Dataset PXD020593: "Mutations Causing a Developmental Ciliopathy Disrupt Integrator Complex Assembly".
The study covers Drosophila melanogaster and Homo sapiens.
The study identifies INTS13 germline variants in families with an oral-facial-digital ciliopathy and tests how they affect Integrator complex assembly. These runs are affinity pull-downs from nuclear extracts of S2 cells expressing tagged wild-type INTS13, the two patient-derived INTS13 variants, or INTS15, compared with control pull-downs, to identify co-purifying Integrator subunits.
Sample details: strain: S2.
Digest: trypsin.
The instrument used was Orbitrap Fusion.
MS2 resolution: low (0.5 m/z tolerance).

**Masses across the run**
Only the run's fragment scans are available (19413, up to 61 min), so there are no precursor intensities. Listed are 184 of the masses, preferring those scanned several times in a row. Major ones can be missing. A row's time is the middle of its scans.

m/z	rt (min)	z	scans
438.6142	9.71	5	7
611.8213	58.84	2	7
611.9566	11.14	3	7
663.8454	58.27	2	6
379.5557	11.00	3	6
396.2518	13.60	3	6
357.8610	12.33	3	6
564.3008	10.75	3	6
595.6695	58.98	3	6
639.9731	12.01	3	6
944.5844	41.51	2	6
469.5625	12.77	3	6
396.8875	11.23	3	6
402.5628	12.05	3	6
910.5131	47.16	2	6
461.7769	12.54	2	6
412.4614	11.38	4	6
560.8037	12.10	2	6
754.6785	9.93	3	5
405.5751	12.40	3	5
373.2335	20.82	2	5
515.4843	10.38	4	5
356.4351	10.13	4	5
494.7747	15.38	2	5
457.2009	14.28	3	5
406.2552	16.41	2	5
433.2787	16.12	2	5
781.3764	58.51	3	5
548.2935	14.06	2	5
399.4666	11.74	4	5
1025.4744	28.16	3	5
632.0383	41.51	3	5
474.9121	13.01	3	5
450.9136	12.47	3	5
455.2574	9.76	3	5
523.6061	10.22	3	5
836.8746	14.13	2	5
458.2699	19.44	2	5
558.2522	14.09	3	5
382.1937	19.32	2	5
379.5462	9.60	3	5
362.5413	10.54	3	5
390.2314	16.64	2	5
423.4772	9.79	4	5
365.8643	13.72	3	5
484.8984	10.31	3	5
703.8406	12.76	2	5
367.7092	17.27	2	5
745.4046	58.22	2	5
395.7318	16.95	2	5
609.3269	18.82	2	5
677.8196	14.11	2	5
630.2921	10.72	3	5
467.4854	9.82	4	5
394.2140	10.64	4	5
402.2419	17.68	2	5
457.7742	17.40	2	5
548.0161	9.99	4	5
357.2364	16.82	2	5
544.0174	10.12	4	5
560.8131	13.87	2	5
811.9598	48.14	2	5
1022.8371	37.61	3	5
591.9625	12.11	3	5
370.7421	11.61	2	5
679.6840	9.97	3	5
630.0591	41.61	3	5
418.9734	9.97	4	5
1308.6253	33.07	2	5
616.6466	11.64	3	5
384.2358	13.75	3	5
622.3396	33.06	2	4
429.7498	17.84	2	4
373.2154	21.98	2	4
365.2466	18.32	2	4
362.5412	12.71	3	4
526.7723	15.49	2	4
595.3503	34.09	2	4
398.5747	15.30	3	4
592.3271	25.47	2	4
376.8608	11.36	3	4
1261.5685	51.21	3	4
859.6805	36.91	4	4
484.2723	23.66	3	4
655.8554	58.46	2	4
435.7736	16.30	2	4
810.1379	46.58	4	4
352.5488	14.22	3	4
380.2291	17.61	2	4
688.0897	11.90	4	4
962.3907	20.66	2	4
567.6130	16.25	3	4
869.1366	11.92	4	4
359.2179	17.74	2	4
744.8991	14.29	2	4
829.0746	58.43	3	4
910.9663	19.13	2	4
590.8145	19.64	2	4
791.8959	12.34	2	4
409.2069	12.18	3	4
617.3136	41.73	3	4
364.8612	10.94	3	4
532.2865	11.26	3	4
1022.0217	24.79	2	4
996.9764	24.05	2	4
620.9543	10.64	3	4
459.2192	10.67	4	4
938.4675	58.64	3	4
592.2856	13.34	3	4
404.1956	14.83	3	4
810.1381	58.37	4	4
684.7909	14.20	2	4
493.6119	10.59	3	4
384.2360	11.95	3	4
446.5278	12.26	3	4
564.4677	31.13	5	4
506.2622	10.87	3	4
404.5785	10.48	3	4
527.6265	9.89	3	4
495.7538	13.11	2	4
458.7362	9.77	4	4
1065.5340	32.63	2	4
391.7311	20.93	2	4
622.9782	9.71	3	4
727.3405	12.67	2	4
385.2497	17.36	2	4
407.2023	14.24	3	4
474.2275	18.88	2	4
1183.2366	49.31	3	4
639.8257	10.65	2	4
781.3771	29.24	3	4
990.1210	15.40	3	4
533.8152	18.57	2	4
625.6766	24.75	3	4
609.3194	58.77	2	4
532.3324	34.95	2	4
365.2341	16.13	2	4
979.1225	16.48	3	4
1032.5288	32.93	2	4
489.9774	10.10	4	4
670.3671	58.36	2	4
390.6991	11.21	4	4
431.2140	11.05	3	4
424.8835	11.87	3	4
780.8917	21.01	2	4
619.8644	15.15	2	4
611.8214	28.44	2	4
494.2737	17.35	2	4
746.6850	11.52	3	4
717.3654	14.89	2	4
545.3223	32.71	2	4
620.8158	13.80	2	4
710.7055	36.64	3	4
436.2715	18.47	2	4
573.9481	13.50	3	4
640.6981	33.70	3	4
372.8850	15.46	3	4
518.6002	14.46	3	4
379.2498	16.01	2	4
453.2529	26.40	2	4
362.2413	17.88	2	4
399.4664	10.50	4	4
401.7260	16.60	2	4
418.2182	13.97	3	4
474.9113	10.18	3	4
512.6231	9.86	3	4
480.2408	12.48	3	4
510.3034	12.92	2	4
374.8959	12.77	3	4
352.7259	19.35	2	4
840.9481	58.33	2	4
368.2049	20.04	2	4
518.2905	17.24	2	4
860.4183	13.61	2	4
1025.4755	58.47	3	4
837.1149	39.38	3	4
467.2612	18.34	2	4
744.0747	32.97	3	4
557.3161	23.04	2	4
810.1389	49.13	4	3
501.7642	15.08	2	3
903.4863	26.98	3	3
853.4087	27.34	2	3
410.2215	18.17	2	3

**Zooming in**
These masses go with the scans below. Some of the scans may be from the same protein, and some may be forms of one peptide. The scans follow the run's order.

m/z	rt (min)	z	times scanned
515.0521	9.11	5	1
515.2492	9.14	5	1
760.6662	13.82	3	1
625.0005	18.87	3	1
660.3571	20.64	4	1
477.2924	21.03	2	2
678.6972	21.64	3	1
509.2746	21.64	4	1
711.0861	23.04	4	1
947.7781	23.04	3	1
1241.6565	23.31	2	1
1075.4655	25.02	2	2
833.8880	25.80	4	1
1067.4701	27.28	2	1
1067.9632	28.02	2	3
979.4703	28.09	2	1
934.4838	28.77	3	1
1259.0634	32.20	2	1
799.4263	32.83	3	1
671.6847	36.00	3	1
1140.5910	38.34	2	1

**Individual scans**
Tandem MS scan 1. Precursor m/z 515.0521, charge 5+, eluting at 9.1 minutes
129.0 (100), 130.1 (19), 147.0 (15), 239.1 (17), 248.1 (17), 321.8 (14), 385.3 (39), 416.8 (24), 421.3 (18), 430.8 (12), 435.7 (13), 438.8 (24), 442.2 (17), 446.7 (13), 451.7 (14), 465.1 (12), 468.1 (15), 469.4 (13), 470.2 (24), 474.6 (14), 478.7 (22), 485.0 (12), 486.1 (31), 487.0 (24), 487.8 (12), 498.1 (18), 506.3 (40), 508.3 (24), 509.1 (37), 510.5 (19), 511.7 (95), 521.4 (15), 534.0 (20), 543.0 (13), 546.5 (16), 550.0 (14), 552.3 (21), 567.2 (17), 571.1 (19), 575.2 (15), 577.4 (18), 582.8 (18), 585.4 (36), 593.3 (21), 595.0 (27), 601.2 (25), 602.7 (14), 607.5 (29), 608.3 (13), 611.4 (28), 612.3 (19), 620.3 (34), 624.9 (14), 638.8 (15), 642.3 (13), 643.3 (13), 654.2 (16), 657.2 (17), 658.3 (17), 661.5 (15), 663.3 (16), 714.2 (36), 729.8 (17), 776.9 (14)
ID: KPEDKGNGESSKPKDEMEVTHTK
Match probability: 0.99
Source protein: MIP13707p (Caf1-105-RA, D0IQL0)
Marked peaks: 147.0 = y1+, 248.1 = y2+, 385.3 = y3+, 486.1 = y4+, 585.4 = y5+, 714.2 = y6+, 470.2 = b4+, 620.3 = b17+++ or b12-H2O++, 511.7 = precursor-H2O^5

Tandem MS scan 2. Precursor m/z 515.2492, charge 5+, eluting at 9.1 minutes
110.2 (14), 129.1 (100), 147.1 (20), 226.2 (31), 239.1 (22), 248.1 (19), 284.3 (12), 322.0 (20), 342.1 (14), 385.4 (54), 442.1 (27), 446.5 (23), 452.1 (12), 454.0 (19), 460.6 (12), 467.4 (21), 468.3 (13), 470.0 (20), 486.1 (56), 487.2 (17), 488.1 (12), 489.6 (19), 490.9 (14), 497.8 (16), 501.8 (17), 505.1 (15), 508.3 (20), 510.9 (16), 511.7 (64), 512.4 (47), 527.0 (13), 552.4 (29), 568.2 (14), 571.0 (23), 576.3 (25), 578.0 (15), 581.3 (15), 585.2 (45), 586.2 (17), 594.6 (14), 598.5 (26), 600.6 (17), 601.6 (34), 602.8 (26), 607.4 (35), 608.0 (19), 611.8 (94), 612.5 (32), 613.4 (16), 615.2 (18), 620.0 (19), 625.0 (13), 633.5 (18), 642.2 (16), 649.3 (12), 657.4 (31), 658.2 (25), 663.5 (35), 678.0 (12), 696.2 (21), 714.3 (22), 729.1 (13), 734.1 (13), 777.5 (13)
Compared with scan 1, the neutral mass is about 0.99 Da heavier. The peaks in common include that scan's y1+, y2+, y3+, y4+, y5+ and y6+.
ID: KPEDKGN[+0.9840]GESSKPKDEMEVTHTK
Match probability: 0.55
Source protein: MIP13707p (Caf1-105-RA, D0IQL0), if the peptide is right
Marked peaks: 147.1 = y1+, 248.1 = y2+, 385.4 = y3+, 486.1 = y4+, 585.2 = y5+, 714.3 = y6+, 601.6 = y16+++, 226.2 = b2+, 663.5 = b18+++, 129.1 = y1-H2O+, 581.3 = b5-NH3+, 511.7 = precursor-H2O^5, 110.2 = Imm-H, 487.2 = y4+ M+1, 586.2 = y5+ M+1

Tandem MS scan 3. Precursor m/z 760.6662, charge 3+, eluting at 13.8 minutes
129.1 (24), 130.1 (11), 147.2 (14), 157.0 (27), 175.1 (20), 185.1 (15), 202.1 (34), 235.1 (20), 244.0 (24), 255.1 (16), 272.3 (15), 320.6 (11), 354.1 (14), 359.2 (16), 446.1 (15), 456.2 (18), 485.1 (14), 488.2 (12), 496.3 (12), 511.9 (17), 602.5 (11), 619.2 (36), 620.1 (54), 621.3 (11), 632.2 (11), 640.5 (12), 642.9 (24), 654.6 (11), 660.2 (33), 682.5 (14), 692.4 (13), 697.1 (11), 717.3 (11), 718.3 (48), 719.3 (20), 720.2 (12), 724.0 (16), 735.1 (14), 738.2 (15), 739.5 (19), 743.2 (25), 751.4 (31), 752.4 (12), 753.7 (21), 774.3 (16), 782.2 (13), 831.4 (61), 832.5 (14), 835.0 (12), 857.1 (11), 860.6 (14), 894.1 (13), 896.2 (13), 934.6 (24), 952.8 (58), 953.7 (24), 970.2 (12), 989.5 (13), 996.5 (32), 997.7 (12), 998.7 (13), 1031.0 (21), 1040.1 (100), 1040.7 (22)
ID: SNSSNENLDRNDSEVMESPR
Match probability: 0.99
Source protein: Rho GTPase-activating protein 92B (RhoGAP92B, Q9VDS5)
Marked peaks: 175.1 = y1+, 272.3 = y2+, 359.2 = y3+, 488.2 = y4+, 718.3 = y6+, 660.2 = y11++, 774.3 = y13++, 952.8 = y16++, 996.5 = y17++, 1040.1 = y18++, 202.1 = b2+, 717.3 = b13++, 157.0 = y1-H2O+, 255.1 = y2-NH3+, 185.1 = b2-NH3+, 619.2 = b6+ or y5+, 831.4 = y14++ or b15++, 719.3 = y6+ M+1

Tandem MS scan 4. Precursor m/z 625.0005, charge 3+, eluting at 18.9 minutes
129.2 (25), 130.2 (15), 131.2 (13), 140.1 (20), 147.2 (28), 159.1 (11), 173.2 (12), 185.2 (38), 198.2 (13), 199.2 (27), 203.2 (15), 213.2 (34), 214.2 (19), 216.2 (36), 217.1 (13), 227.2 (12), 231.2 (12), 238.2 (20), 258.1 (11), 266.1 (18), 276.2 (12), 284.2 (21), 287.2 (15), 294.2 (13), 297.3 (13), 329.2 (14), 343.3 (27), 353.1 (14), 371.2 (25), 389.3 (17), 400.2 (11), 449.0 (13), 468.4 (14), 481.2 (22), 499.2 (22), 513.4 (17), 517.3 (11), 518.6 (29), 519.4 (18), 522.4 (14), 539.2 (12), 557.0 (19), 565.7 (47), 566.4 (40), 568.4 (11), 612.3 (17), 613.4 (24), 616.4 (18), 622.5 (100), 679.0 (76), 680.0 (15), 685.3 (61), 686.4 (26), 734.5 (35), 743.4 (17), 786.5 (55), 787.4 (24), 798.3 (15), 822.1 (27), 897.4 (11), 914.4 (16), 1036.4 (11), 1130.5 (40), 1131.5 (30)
ID: ETASQIISEQTPAKLEK
Match probability: 0.99
Source protein: Replication factor C subunit 3 (RfC38, Q7KLW6)
Marked peaks: 147.2 = y1+, 276.2 = y2+, 685.3 = y6+, 343.3 = y6++, 786.5 = y7+, 914.4 = y8+, 522.4 = y9++, 1130.5 = y10+, 565.7 = y10++, 622.5 = y11++, 822.1 = y15++, 231.2 = b2+, 258.1 = y2-H2O+, 284.2 = b3-H2O+, 612.3 = b6-H2O+, 371.2 = b4-H2O+ or y3-H2O+, 389.3 = y3+ or b4+, 499.2 = b5-H2O+ or y4-H2O+, 517.3 = y4+ or b5+, 679.0 = y12++ or b13++, 686.4 = y6+ M+1, 787.4 = y7+ M+1, 1131.5 = y10+ M+1

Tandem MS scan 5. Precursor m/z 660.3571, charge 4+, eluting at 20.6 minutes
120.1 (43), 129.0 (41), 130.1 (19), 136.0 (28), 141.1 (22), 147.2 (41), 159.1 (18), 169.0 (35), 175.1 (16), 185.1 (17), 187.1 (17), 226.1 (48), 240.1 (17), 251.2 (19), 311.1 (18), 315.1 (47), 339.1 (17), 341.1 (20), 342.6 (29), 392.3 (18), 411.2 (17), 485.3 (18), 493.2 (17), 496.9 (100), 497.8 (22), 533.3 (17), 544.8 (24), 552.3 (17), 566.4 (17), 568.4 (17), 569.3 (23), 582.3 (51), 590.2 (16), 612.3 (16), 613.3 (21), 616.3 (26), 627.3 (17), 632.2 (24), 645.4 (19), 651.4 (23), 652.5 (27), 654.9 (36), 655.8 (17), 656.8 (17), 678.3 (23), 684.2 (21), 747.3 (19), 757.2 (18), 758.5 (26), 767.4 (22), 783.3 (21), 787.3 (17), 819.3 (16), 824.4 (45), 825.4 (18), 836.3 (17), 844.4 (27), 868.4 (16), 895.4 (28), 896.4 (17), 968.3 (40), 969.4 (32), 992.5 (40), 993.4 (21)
ID: RAEQQAVANPAATPAGLPAGGGAPGLPAK
Match probability: 0.99
Source protein: SOSS complex subunit B homolog (CG5181, Q9VM17)
Marked peaks: 147.2 = y1+, 315.1 = y3+, 582.3 = y6+, 767.4 = y9+, 824.4 = y10+, 895.4 = y11+, 992.5 = y12+, 496.9 = y12++, 787.3 = y19++, 613.3 = b5+, 684.2 = b6+, 342.6 = b6++, 783.3 = b7+, 392.3 = b7++, 968.3 = b9+, 533.3 = b10++, 654.9 = b13++, 411.2 = y4-NH3+, 339.1 = b3-H2O+, 758.5 = b16-H2O++, 129.0 = a1+ or y1-H2O+, 836.3 = b8-H2O+ or y20++, 825.4 = y10+ M+1, 896.4 = y11+ M+1

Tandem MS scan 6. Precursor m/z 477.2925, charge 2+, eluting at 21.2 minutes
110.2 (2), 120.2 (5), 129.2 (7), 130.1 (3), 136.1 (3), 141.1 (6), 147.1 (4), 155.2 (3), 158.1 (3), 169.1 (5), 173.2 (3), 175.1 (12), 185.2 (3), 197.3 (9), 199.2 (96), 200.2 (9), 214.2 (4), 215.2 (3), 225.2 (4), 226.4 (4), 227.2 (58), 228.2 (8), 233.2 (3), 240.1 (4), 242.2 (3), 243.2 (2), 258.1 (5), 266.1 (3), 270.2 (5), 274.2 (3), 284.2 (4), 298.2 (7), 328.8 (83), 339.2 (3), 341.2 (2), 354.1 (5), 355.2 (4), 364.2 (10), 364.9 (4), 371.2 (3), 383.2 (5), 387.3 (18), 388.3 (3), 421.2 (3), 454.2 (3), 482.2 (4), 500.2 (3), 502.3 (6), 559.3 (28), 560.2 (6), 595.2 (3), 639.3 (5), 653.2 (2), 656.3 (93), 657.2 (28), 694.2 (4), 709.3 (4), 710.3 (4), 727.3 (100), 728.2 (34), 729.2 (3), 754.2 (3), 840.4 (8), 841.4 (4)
ID: LIAPGDIVR
Match probability: 0.99
Source protein: SOSS complex subunit B homolog (CG5181, Q9VM17)
Marked peaks: 175.1 = y1+, 274.2 = y2+, 387.3 = y3+, 502.3 = y4+, 559.3 = y5+, 656.3 = y6+, 328.8 = y6++, 727.3 = y7+, 364.2 = y7++, 840.4 = y8+, 227.2 = b2+, 298.2 = b3+, 158.1 = y1-NH3+, 709.3 = y7-H2O+, 199.2 = a2+, 270.2 = a3+, 388.3 = y3+ M+1, 560.2 = y5+ M+1, 657.2 = y6+ M+1, 728.2 = y7+ M+1, 841.4 = y8+ M+1

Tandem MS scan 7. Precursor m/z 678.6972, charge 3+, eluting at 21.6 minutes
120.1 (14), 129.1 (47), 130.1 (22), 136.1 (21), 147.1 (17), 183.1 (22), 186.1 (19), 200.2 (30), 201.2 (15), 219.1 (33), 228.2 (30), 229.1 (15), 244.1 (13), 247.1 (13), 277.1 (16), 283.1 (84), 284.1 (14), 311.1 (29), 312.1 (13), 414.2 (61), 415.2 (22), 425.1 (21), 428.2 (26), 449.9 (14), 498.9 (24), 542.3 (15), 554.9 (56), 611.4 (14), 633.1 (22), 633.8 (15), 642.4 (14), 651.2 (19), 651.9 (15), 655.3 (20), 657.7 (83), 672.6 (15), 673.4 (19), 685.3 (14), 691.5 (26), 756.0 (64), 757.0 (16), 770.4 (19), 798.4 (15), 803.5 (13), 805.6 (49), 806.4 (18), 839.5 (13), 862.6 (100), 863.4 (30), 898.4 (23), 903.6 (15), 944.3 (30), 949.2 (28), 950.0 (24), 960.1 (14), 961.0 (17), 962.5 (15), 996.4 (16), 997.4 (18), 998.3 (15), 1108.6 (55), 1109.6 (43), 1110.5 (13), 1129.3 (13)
ID: M[+15.9949]YNVEC[+57.0215]IPIKDIKPGLK
Match probability: 0.99
Source protein: SOSS complex subunit B homolog (CG5181, Q9VM17)
Marked peaks: 147.1 = y1+, 414.2 = y4+, 542.3 = y5+, 655.3 = y6+, 770.4 = y7+, 898.4 = y8+, 449.9 = y8++, 1108.6 = y10+, 554.9 = y10++, 611.4 = y11++, 691.5 = y12++, 756.0 = y13++, 805.6 = y14++, 862.6 = y15++, 311.1 = b2+, 425.1 = b3+, 633.1 = b10++, 129.1 = y1-H2O+, 120.1 = a1+, 283.1 = a2+, 944.3 = y16++ or b16++, 136.1 = Imm-Y, 415.2 = y4+ M+1, 1109.6 = y10+ M+1

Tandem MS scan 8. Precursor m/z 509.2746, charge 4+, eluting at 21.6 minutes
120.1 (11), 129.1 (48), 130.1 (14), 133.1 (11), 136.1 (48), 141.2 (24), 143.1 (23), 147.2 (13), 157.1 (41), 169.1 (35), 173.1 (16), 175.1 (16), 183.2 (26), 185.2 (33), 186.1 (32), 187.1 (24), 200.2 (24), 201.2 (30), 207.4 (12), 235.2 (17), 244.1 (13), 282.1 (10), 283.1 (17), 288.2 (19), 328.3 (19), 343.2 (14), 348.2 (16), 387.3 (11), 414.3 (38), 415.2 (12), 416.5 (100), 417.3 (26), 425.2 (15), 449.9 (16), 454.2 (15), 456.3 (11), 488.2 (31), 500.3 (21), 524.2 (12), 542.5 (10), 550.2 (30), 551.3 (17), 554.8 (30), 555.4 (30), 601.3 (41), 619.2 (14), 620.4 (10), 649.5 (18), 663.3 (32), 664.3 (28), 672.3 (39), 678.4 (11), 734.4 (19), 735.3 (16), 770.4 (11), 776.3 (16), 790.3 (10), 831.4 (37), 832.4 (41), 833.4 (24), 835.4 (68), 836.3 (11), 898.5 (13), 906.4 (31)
Same neutral mass as scan 7, at another charge and at about the same time. Recurring here: scan 7's b3+, y1+, y4+, y5+, y7+, y8+, y8++ and y10++.
ID: M[+15.9949]YNVEC[+57.0215]IPIKDIKPGLK
Match probability: 0.90
Source protein: SOSS complex subunit B homolog (CG5181, Q9VM17)
Marked peaks: 147.2 = y1+, 414.3 = y4+, 542.5 = y5+, 328.3 = y6++, 770.4 = y7+, 898.5 = y8+, 449.9 = y8++, 554.8 = y10++, 425.2 = b3+, 524.2 = b4+, 129.1 = y1-H2O+, 120.1 = a1+, 283.1 = a2+, 136.1 = Imm-Y, 415.2 = y4+ M+1

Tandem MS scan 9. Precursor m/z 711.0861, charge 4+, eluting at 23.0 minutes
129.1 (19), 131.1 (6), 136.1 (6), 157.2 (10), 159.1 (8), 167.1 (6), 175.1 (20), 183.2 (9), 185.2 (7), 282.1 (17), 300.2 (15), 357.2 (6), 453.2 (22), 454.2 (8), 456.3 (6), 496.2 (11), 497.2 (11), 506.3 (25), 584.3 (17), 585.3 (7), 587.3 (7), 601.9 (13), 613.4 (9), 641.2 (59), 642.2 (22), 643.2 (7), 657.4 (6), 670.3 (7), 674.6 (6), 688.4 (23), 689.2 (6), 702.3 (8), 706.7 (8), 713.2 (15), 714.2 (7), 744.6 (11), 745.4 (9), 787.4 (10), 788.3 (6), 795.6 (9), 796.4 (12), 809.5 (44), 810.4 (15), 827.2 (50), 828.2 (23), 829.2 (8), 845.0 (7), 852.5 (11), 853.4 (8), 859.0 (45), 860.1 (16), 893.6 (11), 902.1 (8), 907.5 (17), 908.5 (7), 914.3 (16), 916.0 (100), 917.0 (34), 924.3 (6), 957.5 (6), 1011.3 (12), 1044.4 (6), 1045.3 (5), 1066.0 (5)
ID: KVEVMTVSSNYHLEVNPSDAGMYDR
Match probability: 0.99
Source protein: Replication factor C subunit 3 (RfC38, Q7KLW6)
Marked peaks: 175.1 = y1+, 453.2 = y3+, 584.3 = y4+, 641.2 = y5+, 827.2 = y7+, 914.3 = y8+, 1011.3 = y9+, 506.3 = y9++, 357.2 = b3+, 456.3 = b4+, 587.3 = b5+, 787.4 = b7+, 809.5 = b14++, 859.0 = b15++, 916.0 = b16++, 670.3 = b6-H2O+, 688.4 = b6+ or b12++, 136.1 = Imm-Y, 454.2 = y3+ M+1, 585.3 = y4+ M+1, 642.2 = y5+ M+1, 788.3 = b7+ M+1, 828.2 = y7+ M+1

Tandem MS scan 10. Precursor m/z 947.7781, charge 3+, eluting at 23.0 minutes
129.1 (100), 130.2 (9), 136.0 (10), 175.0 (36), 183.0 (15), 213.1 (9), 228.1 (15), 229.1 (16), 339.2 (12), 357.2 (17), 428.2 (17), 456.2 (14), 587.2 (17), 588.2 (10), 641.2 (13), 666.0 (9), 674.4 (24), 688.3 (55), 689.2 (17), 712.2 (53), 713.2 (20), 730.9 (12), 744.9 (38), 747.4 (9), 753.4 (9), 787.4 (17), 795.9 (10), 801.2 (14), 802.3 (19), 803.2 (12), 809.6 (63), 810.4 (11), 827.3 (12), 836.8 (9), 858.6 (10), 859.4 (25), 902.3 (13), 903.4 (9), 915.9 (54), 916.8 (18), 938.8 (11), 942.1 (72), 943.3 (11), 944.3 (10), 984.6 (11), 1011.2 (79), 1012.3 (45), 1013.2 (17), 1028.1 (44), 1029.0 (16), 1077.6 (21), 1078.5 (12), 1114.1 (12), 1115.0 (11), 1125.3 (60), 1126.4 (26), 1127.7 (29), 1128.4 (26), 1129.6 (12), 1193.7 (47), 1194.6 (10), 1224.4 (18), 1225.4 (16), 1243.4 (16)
The same neutral mass as scan 9, in a different charge state and at about the same time. Recurring here: that scan's b7+, b14++, b15++, b16++, y1+, y5+, y7+ and y9+.
ID: KVEVMTVSSNYHLEVNPSDAGMYDR
Match probability: 0.99
Source protein: Replication factor C subunit 3 (RfC38, Q7KLW6)
Marked peaks: 175.0 = y1+, 641.2 = y5+, 712.2 = y6+, 827.3 = y7+, 1011.2 = y9+, 1125.3 = y10+, 1224.4 = y11+, 802.3 = y14++, 984.6 = y17++, 1028.1 = y18++, 1077.6 = y19++, 1193.7 = y21++, 795.9 = y21+++, 1243.4 = y22++, 228.1 = b2+, 357.2 = b3+, 456.2 = b4+, 587.2 = b5+, 787.4 = b7+, 744.9 = b13++, 809.6 = b14++, 859.4 = b15++, 915.9 = b16++, 339.2 = b3-H2O+, 428.2 = a4+, 688.3 = b6+ or b12++, 136.0 = Imm-Y, 713.2 = y6+ M+1, 1012.3 = y9+ M+1, 1126.4 = y10+ M+1, 1225.4 = y11+ M+1

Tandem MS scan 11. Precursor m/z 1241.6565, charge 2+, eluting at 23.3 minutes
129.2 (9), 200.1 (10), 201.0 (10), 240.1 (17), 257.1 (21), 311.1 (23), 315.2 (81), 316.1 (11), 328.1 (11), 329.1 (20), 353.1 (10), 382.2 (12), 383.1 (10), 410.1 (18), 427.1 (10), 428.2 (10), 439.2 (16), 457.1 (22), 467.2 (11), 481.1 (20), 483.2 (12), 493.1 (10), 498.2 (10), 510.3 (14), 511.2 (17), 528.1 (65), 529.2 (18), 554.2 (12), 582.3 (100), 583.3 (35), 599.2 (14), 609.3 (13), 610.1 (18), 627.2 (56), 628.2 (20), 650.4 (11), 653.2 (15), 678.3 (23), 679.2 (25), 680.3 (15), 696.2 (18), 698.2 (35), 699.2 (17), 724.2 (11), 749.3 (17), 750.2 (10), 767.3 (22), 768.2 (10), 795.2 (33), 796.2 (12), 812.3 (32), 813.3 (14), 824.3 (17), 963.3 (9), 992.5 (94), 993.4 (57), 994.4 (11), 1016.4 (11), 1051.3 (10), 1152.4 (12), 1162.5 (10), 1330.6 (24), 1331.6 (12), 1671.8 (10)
Relative to scan 5, this peptide measures about 156.10 Da lighter. Shared peaks include scan 5's y3+, y6+, y9+, y10+ and y12+. Moved by the same mass: that scan's b5+ to 457.1 (b4+ here), b6+ to 528.1 (b5+ here), b7+ to 627.2 (b6+ here), b9+ to 812.3 (b8+ here).
ID: AEQQAVANPAATPAGLPAGGGAPGLPAK
Match probability: 0.99
Source protein: SOSS complex subunit B homolog (CG5181, Q9VM17)
Marked peaks: 315.2 = y3+, 428.2 = y4+, 582.3 = y6+, 653.2 = y7+, 767.3 = y9+, 824.3 = y10+, 992.5 = y12+, 1162.5 = y14+, 1330.6 = y16+, 201.0 = b2+, 329.1 = b3+, 457.1 = b4+, 528.1 = b5+, 627.2 = b6+, 698.2 = b7+, 812.3 = b8+, 1051.3 = b11+, 1152.4 = b12+, 200.1 = y2-H2O+, 410.1 = y4-H2O+, 467.2 = y5-H2O+, 749.3 = y9-H2O+, 311.1 = b3-H2O+, 510.3 = b5-H2O+, 511.2 = b5-NH3+, 609.3 = b6-H2O+, 610.1 = b6-NH3+, 795.2 = b8-NH3+, 963.3 = b10-NH3+, 599.2 = a6+, 529.2 = b5+ M+1, 583.3 = y6+ M+1, 628.2 = b6+ M+1, 699.2 = b7+ M+1, 750.2 = y9-H2O+ M+1, 768.2 = y9+ M+1, 796.2 = b8-NH3+ M+1, 813.3 = b8+ M+1, 993.4 = y12+ M+1, 1331.6 = y16+ M+1

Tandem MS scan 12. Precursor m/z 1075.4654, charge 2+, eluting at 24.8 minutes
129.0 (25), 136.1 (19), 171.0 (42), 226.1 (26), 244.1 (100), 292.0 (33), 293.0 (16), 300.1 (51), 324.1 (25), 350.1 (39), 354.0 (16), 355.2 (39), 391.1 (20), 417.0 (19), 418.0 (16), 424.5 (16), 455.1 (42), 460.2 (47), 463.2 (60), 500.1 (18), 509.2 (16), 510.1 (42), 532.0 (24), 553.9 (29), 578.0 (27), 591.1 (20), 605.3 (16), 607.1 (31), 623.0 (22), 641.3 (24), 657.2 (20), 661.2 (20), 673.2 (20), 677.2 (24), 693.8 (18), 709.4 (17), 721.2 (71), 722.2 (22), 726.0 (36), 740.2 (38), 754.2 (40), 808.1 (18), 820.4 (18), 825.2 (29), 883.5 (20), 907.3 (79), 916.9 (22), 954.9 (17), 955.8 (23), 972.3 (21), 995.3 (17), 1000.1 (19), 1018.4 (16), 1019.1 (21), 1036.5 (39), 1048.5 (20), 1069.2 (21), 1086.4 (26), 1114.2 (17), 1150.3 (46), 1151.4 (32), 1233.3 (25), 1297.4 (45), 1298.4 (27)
ID: IGEYC[+57.0215]MVFNESVNM[+15.9949]SEPK
Match probability: 0.99
Source protein: SOSS complex subunit B homolog (CG5181, Q9VM17)
Marked peaks: 244.1 = y2+, 460.2 = y4+, 607.1 = y5+, 721.2 = y6+, 820.4 = y7+, 907.3 = y8+, 1036.5 = y9+, 1150.3 = y10+, 1297.4 = y11+, 1019.1 = y17++, 171.0 = b2+, 300.1 = b3+, 463.2 = b4+, 623.0 = b5+, 754.2 = b6+, 129.0 = y1-H2O+, 226.1 = y2-H2O+, 1018.4 = y9-H2O+, 605.3 = b5-H2O+, 825.2 = a7+, 972.3 = a8+, 1086.4 = a9+, 136.1 = Imm-Y, 722.2 = y6+ M+1, 1151.4 = y10+ M+1, 1298.4 = y11+ M+1

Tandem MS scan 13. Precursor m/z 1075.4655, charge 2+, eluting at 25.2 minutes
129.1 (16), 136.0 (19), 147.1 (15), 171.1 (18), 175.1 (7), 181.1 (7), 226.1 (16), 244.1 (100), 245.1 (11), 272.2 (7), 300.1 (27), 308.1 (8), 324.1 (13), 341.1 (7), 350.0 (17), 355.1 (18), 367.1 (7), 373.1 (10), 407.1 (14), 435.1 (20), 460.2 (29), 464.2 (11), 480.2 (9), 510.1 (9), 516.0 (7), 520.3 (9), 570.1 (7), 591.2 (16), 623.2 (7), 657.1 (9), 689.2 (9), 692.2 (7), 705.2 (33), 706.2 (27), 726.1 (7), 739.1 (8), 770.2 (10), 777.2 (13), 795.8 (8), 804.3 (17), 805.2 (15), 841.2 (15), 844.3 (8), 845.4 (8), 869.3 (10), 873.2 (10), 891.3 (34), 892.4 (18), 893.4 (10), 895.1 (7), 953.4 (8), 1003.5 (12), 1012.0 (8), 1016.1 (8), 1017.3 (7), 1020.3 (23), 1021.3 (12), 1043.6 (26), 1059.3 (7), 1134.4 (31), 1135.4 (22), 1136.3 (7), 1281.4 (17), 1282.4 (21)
The same precursor as scan 12 and at about the same time. A modification may sit on another residue here, which would move the fragments between the two sites. The peaks in common include that scan's b2+, b3+, b5+, y2+ and y4+.
ID: IGEYC[+57.0215]M[+15.9949]VFNESVNMSEPK
Match probability: 0.99
Source protein: SOSS complex subunit B homolog (CG5181, Q9VM17)
Marked peaks: 147.1 = y1+, 244.1 = y2+, 373.1 = y3+, 460.2 = y4+, 591.2 = y5+, 705.2 = y6+, 804.3 = y7+, 891.3 = y8+, 1020.3 = y9+, 1134.4 = y10+, 1281.4 = y11+, 844.3 = y14++, 171.1 = b2+, 300.1 = b3+, 623.2 = b5+, 770.2 = b6+, 869.3 = b7+, 1016.1 = b8+, 129.1 = y1-H2O+, 226.1 = y2-H2O+, 355.1 = y3-H2O+, 272.2 = a3+, 435.1 = a4+, 841.2 = a7+, 136.0 = Imm-Y, 892.4 = y8+ M+1, 1021.3 = y9+ M+1, 1135.4 = y10+ M+1

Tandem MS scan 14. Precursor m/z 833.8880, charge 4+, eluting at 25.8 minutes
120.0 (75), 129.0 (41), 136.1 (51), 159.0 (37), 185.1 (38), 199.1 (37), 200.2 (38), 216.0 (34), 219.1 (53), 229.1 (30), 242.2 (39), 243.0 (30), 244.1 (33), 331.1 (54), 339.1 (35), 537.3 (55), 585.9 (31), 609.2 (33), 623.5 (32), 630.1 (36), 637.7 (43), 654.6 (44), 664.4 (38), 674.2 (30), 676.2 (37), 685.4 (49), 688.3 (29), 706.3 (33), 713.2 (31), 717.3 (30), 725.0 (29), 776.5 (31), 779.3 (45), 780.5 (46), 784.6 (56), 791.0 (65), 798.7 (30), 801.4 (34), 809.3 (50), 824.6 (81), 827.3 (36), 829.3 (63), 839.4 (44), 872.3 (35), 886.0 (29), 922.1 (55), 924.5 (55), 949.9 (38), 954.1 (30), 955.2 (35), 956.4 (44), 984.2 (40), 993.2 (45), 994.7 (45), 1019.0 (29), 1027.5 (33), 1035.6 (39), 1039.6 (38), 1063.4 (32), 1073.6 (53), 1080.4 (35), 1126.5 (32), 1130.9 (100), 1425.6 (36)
ID: NKETGASKGEATVTYDDTNAAQSAIEWFDGR
Match probability: 0.90
Source protein: RNA-binding protein cabeza (caz, Q27294)
Marked peaks: 809.3 = y6+, 922.1 = y7+, 993.2 = y8+, 1080.4 = y9+, 1130.9 = y20++, 954.1 = y27+++, 688.3 = b7+, 537.3 = b11++, 827.3 = b16++, 1027.5 = b20++, 685.4 = b20+++, 798.7 = b24-H2O+++ or b24-NH3+++, 1063.4 = b21++ or y9-NH3+, 1073.6 = b11+ or y30+++, 829.3 = precursor-H2O++++, 120.0 = Imm-F, 136.1 = Imm-Y, 159.0 = Imm-W

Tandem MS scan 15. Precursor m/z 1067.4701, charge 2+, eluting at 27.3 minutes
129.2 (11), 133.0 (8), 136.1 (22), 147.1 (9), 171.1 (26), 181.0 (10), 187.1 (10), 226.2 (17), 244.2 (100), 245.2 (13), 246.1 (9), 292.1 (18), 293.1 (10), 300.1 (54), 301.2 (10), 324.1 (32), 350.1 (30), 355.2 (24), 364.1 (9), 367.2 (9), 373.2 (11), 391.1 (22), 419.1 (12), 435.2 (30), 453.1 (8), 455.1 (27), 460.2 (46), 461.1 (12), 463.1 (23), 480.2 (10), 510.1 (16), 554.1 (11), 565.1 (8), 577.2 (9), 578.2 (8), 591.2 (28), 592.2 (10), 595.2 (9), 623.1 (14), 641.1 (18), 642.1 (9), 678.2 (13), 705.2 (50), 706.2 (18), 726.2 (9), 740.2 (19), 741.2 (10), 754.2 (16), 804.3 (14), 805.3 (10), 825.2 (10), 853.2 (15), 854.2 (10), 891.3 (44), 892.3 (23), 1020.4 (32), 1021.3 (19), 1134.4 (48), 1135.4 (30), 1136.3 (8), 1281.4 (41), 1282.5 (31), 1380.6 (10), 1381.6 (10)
Relative to scan 12, this peptide measures about 15.99 Da lighter. Shared peaks include scan 12's b2+, b3+, b4+, b5+, b6+, y2+ and y4+. Shifted by that mass: scan 12's y5+ to 591.2, y6+ to 705.2, y7+ to 804.3, y8+ to 891.3, y9+ to 1020.4.
ID: IGEYC[+57.0215]MVFNESVNMSEPK
Match probability: 0.99
Source protein: SOSS complex subunit B homolog (CG5181, Q9VM17)
Marked peaks: 147.1 = y1+, 244.2 = y2+, 373.2 = y3+, 460.2 = y4+, 591.2 = y5+, 705.2 = y6+, 804.3 = y7+, 891.3 = y8+, 1020.4 = y9+, 1134.4 = y10+, 1281.4 = y11+, 1380.6 = y12+, 171.1 = b2+, 300.1 = b3+, 463.1 = b4+, 623.1 = b5+, 754.2 = b6+, 853.2 = b7+, 226.2 = y2-H2O+, 355.2 = y3-H2O+, 435.2 = a4+, 595.2 = a5+, 726.2 = a6+, 825.2 = a7+, 136.1 = Imm-Y, 461.1 = y4+ M+1, 592.2 = y5+ M+1, 706.2 = y6+ M+1, 854.2 = b7+ M+1, 892.3 = y8+ M+1, 1021.3 = y9+ M+1, 1135.4 = y10+ M+1, 1282.5 = y11+ M+1, 1381.6 = y12+ M+1

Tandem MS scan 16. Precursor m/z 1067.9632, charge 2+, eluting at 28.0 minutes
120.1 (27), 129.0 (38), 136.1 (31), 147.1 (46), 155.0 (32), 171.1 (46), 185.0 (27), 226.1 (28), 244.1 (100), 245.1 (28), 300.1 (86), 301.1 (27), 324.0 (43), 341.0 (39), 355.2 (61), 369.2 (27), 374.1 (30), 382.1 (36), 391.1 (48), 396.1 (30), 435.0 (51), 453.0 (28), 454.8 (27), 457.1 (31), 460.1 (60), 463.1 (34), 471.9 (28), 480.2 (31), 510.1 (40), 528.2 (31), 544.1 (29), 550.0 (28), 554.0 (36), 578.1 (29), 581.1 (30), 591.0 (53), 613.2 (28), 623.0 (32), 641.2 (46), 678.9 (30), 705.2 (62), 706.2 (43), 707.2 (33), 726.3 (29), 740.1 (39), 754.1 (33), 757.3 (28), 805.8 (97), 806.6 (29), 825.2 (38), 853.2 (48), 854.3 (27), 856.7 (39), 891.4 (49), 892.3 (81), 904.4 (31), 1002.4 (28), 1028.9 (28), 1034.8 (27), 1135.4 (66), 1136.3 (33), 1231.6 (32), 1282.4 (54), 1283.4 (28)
Relative to scan 15, this peptide measures about 0.99 Da heavier. Recurring here: that scan's b3+, b4+, b5+, b6+, b7+, y1+, y2+ and y4+.
ID: IGEYC[+57.0215]MVFNESVN[+0.9840]MSEPK
Match probability: 0.55
Also possible: IGEYC[+57.0215]MVFN[+0.9840]ESVNMSEPK, probability 0.40
Source protein: SOSS complex subunit B homolog (CG5181, Q9VM17)
Marked peaks, assuming the first: 147.1 = y1+, 244.1 = y2+, 460.1 = y4+, 892.3 = y8+, 1135.4 = y10+, 1282.4 = y11+, 757.3 = y13++, 171.1 = b2+, 300.1 = b3+, 463.1 = b4+, 623.0 = b5+, 754.1 = b6+, 853.2 = b7+, 129.0 = y1-H2O+, 226.1 = y2-H2O+, 1002.4 = y17-H2O++, 726.3 = a6+, 120.1 = Imm-F, 136.1 = Imm-Y, 854.3 = b7+ M+1, 1136.3 = y10+ M+1, 1283.4 = y11+ M+1

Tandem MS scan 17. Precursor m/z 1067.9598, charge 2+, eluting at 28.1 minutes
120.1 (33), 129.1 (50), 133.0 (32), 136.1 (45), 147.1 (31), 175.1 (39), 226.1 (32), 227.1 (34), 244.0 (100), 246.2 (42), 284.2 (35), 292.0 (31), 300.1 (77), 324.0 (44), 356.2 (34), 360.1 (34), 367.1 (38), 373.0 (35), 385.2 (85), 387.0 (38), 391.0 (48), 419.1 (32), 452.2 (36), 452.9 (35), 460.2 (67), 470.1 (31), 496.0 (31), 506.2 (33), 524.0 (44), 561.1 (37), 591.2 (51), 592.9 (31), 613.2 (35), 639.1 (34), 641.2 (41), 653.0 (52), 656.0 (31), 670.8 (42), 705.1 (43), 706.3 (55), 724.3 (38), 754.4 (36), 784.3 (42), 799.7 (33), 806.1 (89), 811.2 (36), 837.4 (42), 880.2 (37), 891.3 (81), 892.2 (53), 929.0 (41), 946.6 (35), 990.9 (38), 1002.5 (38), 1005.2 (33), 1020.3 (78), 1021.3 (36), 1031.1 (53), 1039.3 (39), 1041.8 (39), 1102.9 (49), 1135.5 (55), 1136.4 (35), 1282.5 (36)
Against scan 15, the neutral mass is about 0.98 Da heavier. Recurring here: scan 15's b3+, y1+, y2+, y4+ and y5+.
ID: IGEYC[+57.0215]MVFNESVN[+0.9840]MSEPK
Match probability: 0.55
Also possible: IGEYC[+57.0215]MVFN[+0.9840]ESVNMSEPK, probability 0.45
Source protein: SOSS complex subunit B homolog (CG5181, Q9VM17)
Marked peaks, assuming the first: 147.1 = y1+, 244.0 = y2+, 460.2 = y4+, 591.2 = y5+, 706.3 = y6+, 1135.5 = y10+, 1282.5 = y11+, 300.1 = b3+, 226.1 = y2-H2O+, 120.1 = Imm-F, 136.1 = Imm-Y, 1136.4 = y10+ M+1

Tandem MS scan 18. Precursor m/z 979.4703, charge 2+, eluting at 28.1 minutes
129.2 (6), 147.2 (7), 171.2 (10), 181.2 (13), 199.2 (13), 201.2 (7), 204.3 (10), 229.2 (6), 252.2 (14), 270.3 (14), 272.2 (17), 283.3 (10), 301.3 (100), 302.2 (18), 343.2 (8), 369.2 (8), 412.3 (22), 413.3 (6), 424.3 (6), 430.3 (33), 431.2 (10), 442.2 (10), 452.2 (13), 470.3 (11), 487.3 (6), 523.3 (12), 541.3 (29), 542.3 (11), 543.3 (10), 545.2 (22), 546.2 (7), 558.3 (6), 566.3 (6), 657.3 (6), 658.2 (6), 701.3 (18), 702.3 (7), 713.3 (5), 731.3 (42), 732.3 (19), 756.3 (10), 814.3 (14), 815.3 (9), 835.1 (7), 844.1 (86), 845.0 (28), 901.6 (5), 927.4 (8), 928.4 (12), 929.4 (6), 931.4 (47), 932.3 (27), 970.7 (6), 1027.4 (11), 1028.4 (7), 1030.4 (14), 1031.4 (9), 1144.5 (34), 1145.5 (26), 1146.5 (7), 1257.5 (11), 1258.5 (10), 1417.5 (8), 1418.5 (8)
ID: VGDPTAC[+57.0215]INVSIWDEPGK
Match probability: 0.99
Source protein: SOSS complex subunit B homolog (CG5181, Q9VM17)
Marked peaks: 147.2 = y1+, 301.3 = y3+, 430.3 = y4+, 545.2 = y5+, 731.3 = y6+, 931.4 = y8+, 1030.4 = y9+, 1144.5 = y10+, 1257.5 = y11+, 1417.5 = y12+, 844.1 = y15++, 901.6 = y16++, 272.2 = b3+, 369.2 = b4+, 470.3 = b5+, 541.3 = b6+, 701.3 = b7+, 814.3 = b8+, 928.4 = b9+, 1027.4 = b10+, 412.3 = y4-H2O+, 713.3 = y6-H2O+, 452.2 = b5-H2O+, 523.3 = b6-H2O+, 442.2 = a5+, 970.7 = precursor-H2O++, 413.3 = y4-H2O+ M+1, 431.2 = y4+ M+1, 542.3 = b6+ M+1, 546.2 = y5+ M+1, 702.3 = b7+ M+1, 732.3 = y6+ M+1, 815.3 = b8+ M+1, 929.4 = b9+ M+1, 932.3 = y8+ M+1, 1028.4 = b10+ M+1, 1031.4 = y9+ M+1, 1145.5 = y10+ M+1, 1258.5 = y11+ M+1, 1418.5 = y12+ M+1

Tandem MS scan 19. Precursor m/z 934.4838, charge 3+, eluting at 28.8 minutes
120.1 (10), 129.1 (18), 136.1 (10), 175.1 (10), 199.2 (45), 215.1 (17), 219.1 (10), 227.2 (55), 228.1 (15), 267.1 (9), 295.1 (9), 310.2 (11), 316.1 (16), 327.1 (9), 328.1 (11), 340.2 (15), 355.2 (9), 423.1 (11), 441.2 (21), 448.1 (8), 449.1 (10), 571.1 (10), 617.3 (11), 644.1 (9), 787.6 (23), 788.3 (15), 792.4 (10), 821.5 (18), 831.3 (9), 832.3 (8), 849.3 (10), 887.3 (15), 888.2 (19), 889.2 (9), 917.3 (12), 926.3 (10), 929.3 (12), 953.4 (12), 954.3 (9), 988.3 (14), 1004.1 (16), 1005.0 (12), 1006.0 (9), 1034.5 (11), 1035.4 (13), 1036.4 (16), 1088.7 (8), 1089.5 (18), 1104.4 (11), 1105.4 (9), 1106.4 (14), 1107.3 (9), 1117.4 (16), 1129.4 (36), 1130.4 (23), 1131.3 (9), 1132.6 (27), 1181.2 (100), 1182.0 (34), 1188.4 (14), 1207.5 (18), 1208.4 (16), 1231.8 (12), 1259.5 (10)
ID: LLLTPSGITDYDGVVKPTNTSYGFSR
Match probability: 0.90
Source protein: MIP13707p (Caf1-105-RA, D0IQL0)
Marked peaks: 175.1 = y1+, 1129.4 = y10+, 953.4 = y17++, 1004.1 = y18++, 1089.5 = y20++, 1132.6 = y21++, 1181.2 = y22++, 1231.8 = y23++, 821.5 = y23+++, 227.2 = b2+, 340.2 = b3+, 441.2 = b4+, 448.1 = y4-H2O+, 423.1 = b4-H2O+, 1034.5 = b20-H2O++, 199.2 = a2+, 120.1 = Imm-F, 136.1 = Imm-Y, 1130.4 = y10+ M+1

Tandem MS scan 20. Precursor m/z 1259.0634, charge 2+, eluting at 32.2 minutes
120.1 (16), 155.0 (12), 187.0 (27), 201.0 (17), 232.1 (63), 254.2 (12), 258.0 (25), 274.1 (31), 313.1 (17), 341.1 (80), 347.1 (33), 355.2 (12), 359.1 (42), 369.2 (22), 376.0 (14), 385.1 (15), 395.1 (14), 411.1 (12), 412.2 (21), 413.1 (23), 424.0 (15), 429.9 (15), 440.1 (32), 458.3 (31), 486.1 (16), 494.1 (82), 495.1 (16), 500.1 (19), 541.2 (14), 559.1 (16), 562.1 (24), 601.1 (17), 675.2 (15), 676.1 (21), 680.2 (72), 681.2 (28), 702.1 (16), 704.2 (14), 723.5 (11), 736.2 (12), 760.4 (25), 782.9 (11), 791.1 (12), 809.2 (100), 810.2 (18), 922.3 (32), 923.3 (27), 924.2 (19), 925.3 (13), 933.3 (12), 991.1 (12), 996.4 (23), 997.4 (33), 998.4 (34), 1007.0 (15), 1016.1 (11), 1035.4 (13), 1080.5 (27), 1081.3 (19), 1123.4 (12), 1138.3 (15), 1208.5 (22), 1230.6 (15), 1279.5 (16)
Relative to scan 14, this peptide measures about 815.41 Da lighter. The peaks in common include that scan's y6+, y7+ and y9+.
ID: GEATVTYDDTNAAQSAIEWFDGR
Match probability: 0.99
Source protein: RNA-binding protein cabeza (caz, Q27294)
Marked peaks: 232.1 = y2+, 347.1 = y3+, 494.1 = y4+, 680.2 = y5+, 809.2 = y6+, 922.3 = y7+, 1080.5 = y9+, 1208.5 = y10+, 1279.5 = y11+, 1230.6 = y22++, 187.0 = b2+, 258.0 = b3+, 359.1 = b4+, 458.3 = b5+, 559.1 = b6+, 341.1 = b4-H2O+, 440.1 = b5-H2O+, 541.2 = b6-H2O+, 1035.4 = b10-H2O+, 120.1 = Imm-F, 495.1 = y4+ M+1, 681.2 = y5+ M+1, 810.2 = y6+ M+1

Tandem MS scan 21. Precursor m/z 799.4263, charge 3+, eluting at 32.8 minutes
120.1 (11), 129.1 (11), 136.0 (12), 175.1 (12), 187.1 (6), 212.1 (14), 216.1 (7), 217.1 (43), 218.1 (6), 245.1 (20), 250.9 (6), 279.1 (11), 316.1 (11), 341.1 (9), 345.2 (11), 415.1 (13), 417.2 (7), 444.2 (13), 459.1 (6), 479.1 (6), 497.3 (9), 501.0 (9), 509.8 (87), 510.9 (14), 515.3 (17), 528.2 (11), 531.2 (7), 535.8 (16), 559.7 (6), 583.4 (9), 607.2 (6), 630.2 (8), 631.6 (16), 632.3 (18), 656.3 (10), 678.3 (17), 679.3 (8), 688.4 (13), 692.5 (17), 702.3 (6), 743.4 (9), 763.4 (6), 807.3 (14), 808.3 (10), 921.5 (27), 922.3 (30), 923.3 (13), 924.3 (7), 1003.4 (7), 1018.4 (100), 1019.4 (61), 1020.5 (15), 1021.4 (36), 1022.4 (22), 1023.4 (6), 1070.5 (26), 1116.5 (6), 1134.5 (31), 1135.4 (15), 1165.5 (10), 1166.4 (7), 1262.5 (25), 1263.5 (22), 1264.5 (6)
ID: YDLSKPAFVLPFPNEYAVAVR
Match probability: 0.99
Source protein: MIP13707p (Caf1-105-RA, D0IQL0)
Marked peaks: 175.1 = y1+, 345.2 = y3+, 444.2 = y4+, 515.3 = y5+, 678.3 = y6+, 807.3 = y7+, 921.5 = y8+, 1018.4 = y9+, 509.8 = y9++, 1165.5 = y10+, 583.4 = y10++, 1262.5 = y11+, 632.3 = y11++, 688.4 = y12++, 279.1 = b2+, 479.1 = b4+, 607.2 = b5+, 922.3 = b8+, 1021.4 = b9+, 1134.5 = b10+, 120.1 = Imm-F, 136.0 = Imm-Y, 923.3 = b8+ M+1, 1019.4 = y9+ M+1, 1022.4 = b9+ M+1, 1135.4 = b10+ M+1, 1166.4 = y10+ M+1, 1263.5 = y11+ M+1

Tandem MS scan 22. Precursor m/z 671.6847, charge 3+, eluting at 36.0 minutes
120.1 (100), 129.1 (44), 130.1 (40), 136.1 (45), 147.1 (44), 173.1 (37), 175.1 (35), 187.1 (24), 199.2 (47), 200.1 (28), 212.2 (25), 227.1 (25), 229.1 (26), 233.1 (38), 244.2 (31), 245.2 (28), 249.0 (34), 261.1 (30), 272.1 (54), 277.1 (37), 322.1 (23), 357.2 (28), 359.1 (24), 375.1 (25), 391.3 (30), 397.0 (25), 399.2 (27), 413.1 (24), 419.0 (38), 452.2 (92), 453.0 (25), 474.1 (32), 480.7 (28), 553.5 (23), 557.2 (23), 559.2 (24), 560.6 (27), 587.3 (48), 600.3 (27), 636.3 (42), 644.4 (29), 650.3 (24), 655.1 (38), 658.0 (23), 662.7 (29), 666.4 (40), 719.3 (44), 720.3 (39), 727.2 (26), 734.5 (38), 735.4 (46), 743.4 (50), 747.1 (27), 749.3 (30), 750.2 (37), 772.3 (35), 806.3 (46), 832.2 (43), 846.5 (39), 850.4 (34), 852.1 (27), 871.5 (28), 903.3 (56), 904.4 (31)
ID: no reliable match

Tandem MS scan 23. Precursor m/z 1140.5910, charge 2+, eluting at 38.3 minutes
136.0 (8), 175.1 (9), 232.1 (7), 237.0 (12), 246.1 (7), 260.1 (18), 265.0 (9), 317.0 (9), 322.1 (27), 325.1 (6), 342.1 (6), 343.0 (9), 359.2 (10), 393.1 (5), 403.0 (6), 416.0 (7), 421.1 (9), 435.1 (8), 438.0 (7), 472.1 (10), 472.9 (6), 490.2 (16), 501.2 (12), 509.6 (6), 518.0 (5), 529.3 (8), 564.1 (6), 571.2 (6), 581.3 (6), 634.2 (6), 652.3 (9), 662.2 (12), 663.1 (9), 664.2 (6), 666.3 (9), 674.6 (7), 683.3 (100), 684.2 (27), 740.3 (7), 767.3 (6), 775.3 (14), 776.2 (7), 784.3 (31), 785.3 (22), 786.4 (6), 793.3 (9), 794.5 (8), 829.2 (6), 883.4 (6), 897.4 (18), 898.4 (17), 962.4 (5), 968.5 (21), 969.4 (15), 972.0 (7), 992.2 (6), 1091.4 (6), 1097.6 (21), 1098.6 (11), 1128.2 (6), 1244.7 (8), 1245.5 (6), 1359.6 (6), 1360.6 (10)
ID: TYGVC[+57.0215]VLQDFEALTPNLLAR
Match probability: 0.99
Source protein: RNA cytidine acetyltransferase (l(1)G0020, Q9W3C1)
Marked peaks: 175.1 = y1+, 246.1 = y2+, 359.2 = y3+, 472.1 = y4+, 683.3 = y6+, 784.3 = y7+, 897.4 = y8+, 968.5 = y9+, 1097.6 = y10+, 1244.7 = y11+, 1359.6 = y12+, 265.0 = b2+, 322.1 = b3+, 421.1 = b4+, 581.3 = b5+, 793.3 = b7+, 342.1 = y3-NH3+, 666.3 = y6-NH3+, 767.3 = y7-NH3+, 403.0 = b4-H2O+, 564.1 = b5-NH3+, 662.2 = b6-H2O+, 775.3 = b7-H2O+, 237.0 = a2+, 393.1 = a4+, 652.3 = a6+, 136.0 = Imm-Y, 684.2 = y6+ M+1, 776.2 = b7-H2O+ M+1, 969.4 = y9+ M+1, 1098.6 = y10+ M+1

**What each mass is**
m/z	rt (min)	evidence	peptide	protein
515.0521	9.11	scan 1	KPEDKGNGESSKPKDEMEVTHTK	Caf1-105-RA
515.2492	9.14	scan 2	KPEDKGN[+0.9840]GESSKPKDEMEVTHTK (uncertain)	Caf1-105-RA, if the peptide is right
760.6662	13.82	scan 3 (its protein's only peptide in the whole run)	SNSSNENLDRNDSEVMESPR	RhoGAP92B (rests on one peptide)
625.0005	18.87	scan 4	ETASQIISEQTPAKLEK	RfC38
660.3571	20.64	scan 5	RAEQQAVANPAATPAGLPAGGGAPGLPAK	CG5181
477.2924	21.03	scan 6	LIAPGDIVR	CG5181
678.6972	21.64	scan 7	M[+15.9949]YNVEC[+57.0215]IPIKDIKPGLK	CG5181
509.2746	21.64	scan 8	M[+15.9949]YNVEC[+57.0215]IPIKDIKPGLK	CG5181
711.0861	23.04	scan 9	KVEVMTVSSNYHLEVNPSDAGMYDR	RfC38
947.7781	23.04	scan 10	KVEVMTVSSNYHLEVNPSDAGMYDR	RfC38
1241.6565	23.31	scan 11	AEQQAVANPAATPAGLPAGGGAPGLPAK	CG5181
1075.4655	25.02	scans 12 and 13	IGEYC[+57.0215]MVFNESVNM[+15.9949]SEPK	CG5181
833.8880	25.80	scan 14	NKETGASKGEATVTYDDTNAAQSAIEWFDGR	caz
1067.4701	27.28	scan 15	IGEYC[+57.0215]MVFNESVNMSEPK	CG5181
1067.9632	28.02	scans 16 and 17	IGEYC[+57.0215]MVFNESVN[+0.9840]MSEPK (site uncertain)	CG5181
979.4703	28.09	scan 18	VGDPTAC[+57.0215]INVSIWDEPGK	CG5181
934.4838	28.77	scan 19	LLLTPSGITDYDGVVKPTNTSYGFSR	Caf1-105-RA
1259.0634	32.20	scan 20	GEATVTYDDTNAAQSAIEWFDGR	caz
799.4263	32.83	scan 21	YDLSKPAFVLPFPNEYAVAVR	Caf1-105-RA
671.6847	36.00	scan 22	unassigned	-
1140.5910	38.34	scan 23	TYGVC[+57.0215]VLQDFEALTPNLLAR	l(1)G0020

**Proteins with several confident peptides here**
- Scans 1, 19 and 21: 3 peptides of MIP13707p (Caf1-105-RA, D0IQL0). These scans cover residues 254-300 and 513-535 of its 747 residues. Scan 2 may belong here too.
- Scans 4, 9 and 10: 2 peptides of Replication factor C subunit 3 (RfC38, Q7KLW6). These scans cover residues 120-144 and 296-312 of its 395 residues.
- Scans 5, 6, 7, 8, 11, 12, 13, 15, 16, 17 and 18: 6 peptides of SOSS complex subunit B homolog (CG5181, Q9VM17). These scans cover residues 1-17, 45-71 and 97-143 of its 204 residues.
- Scans 14 and 20: 2 peptides of RNA-binding protein cabeza (caz, Q27294). These scans cover residues 162-192 of its 399 residues.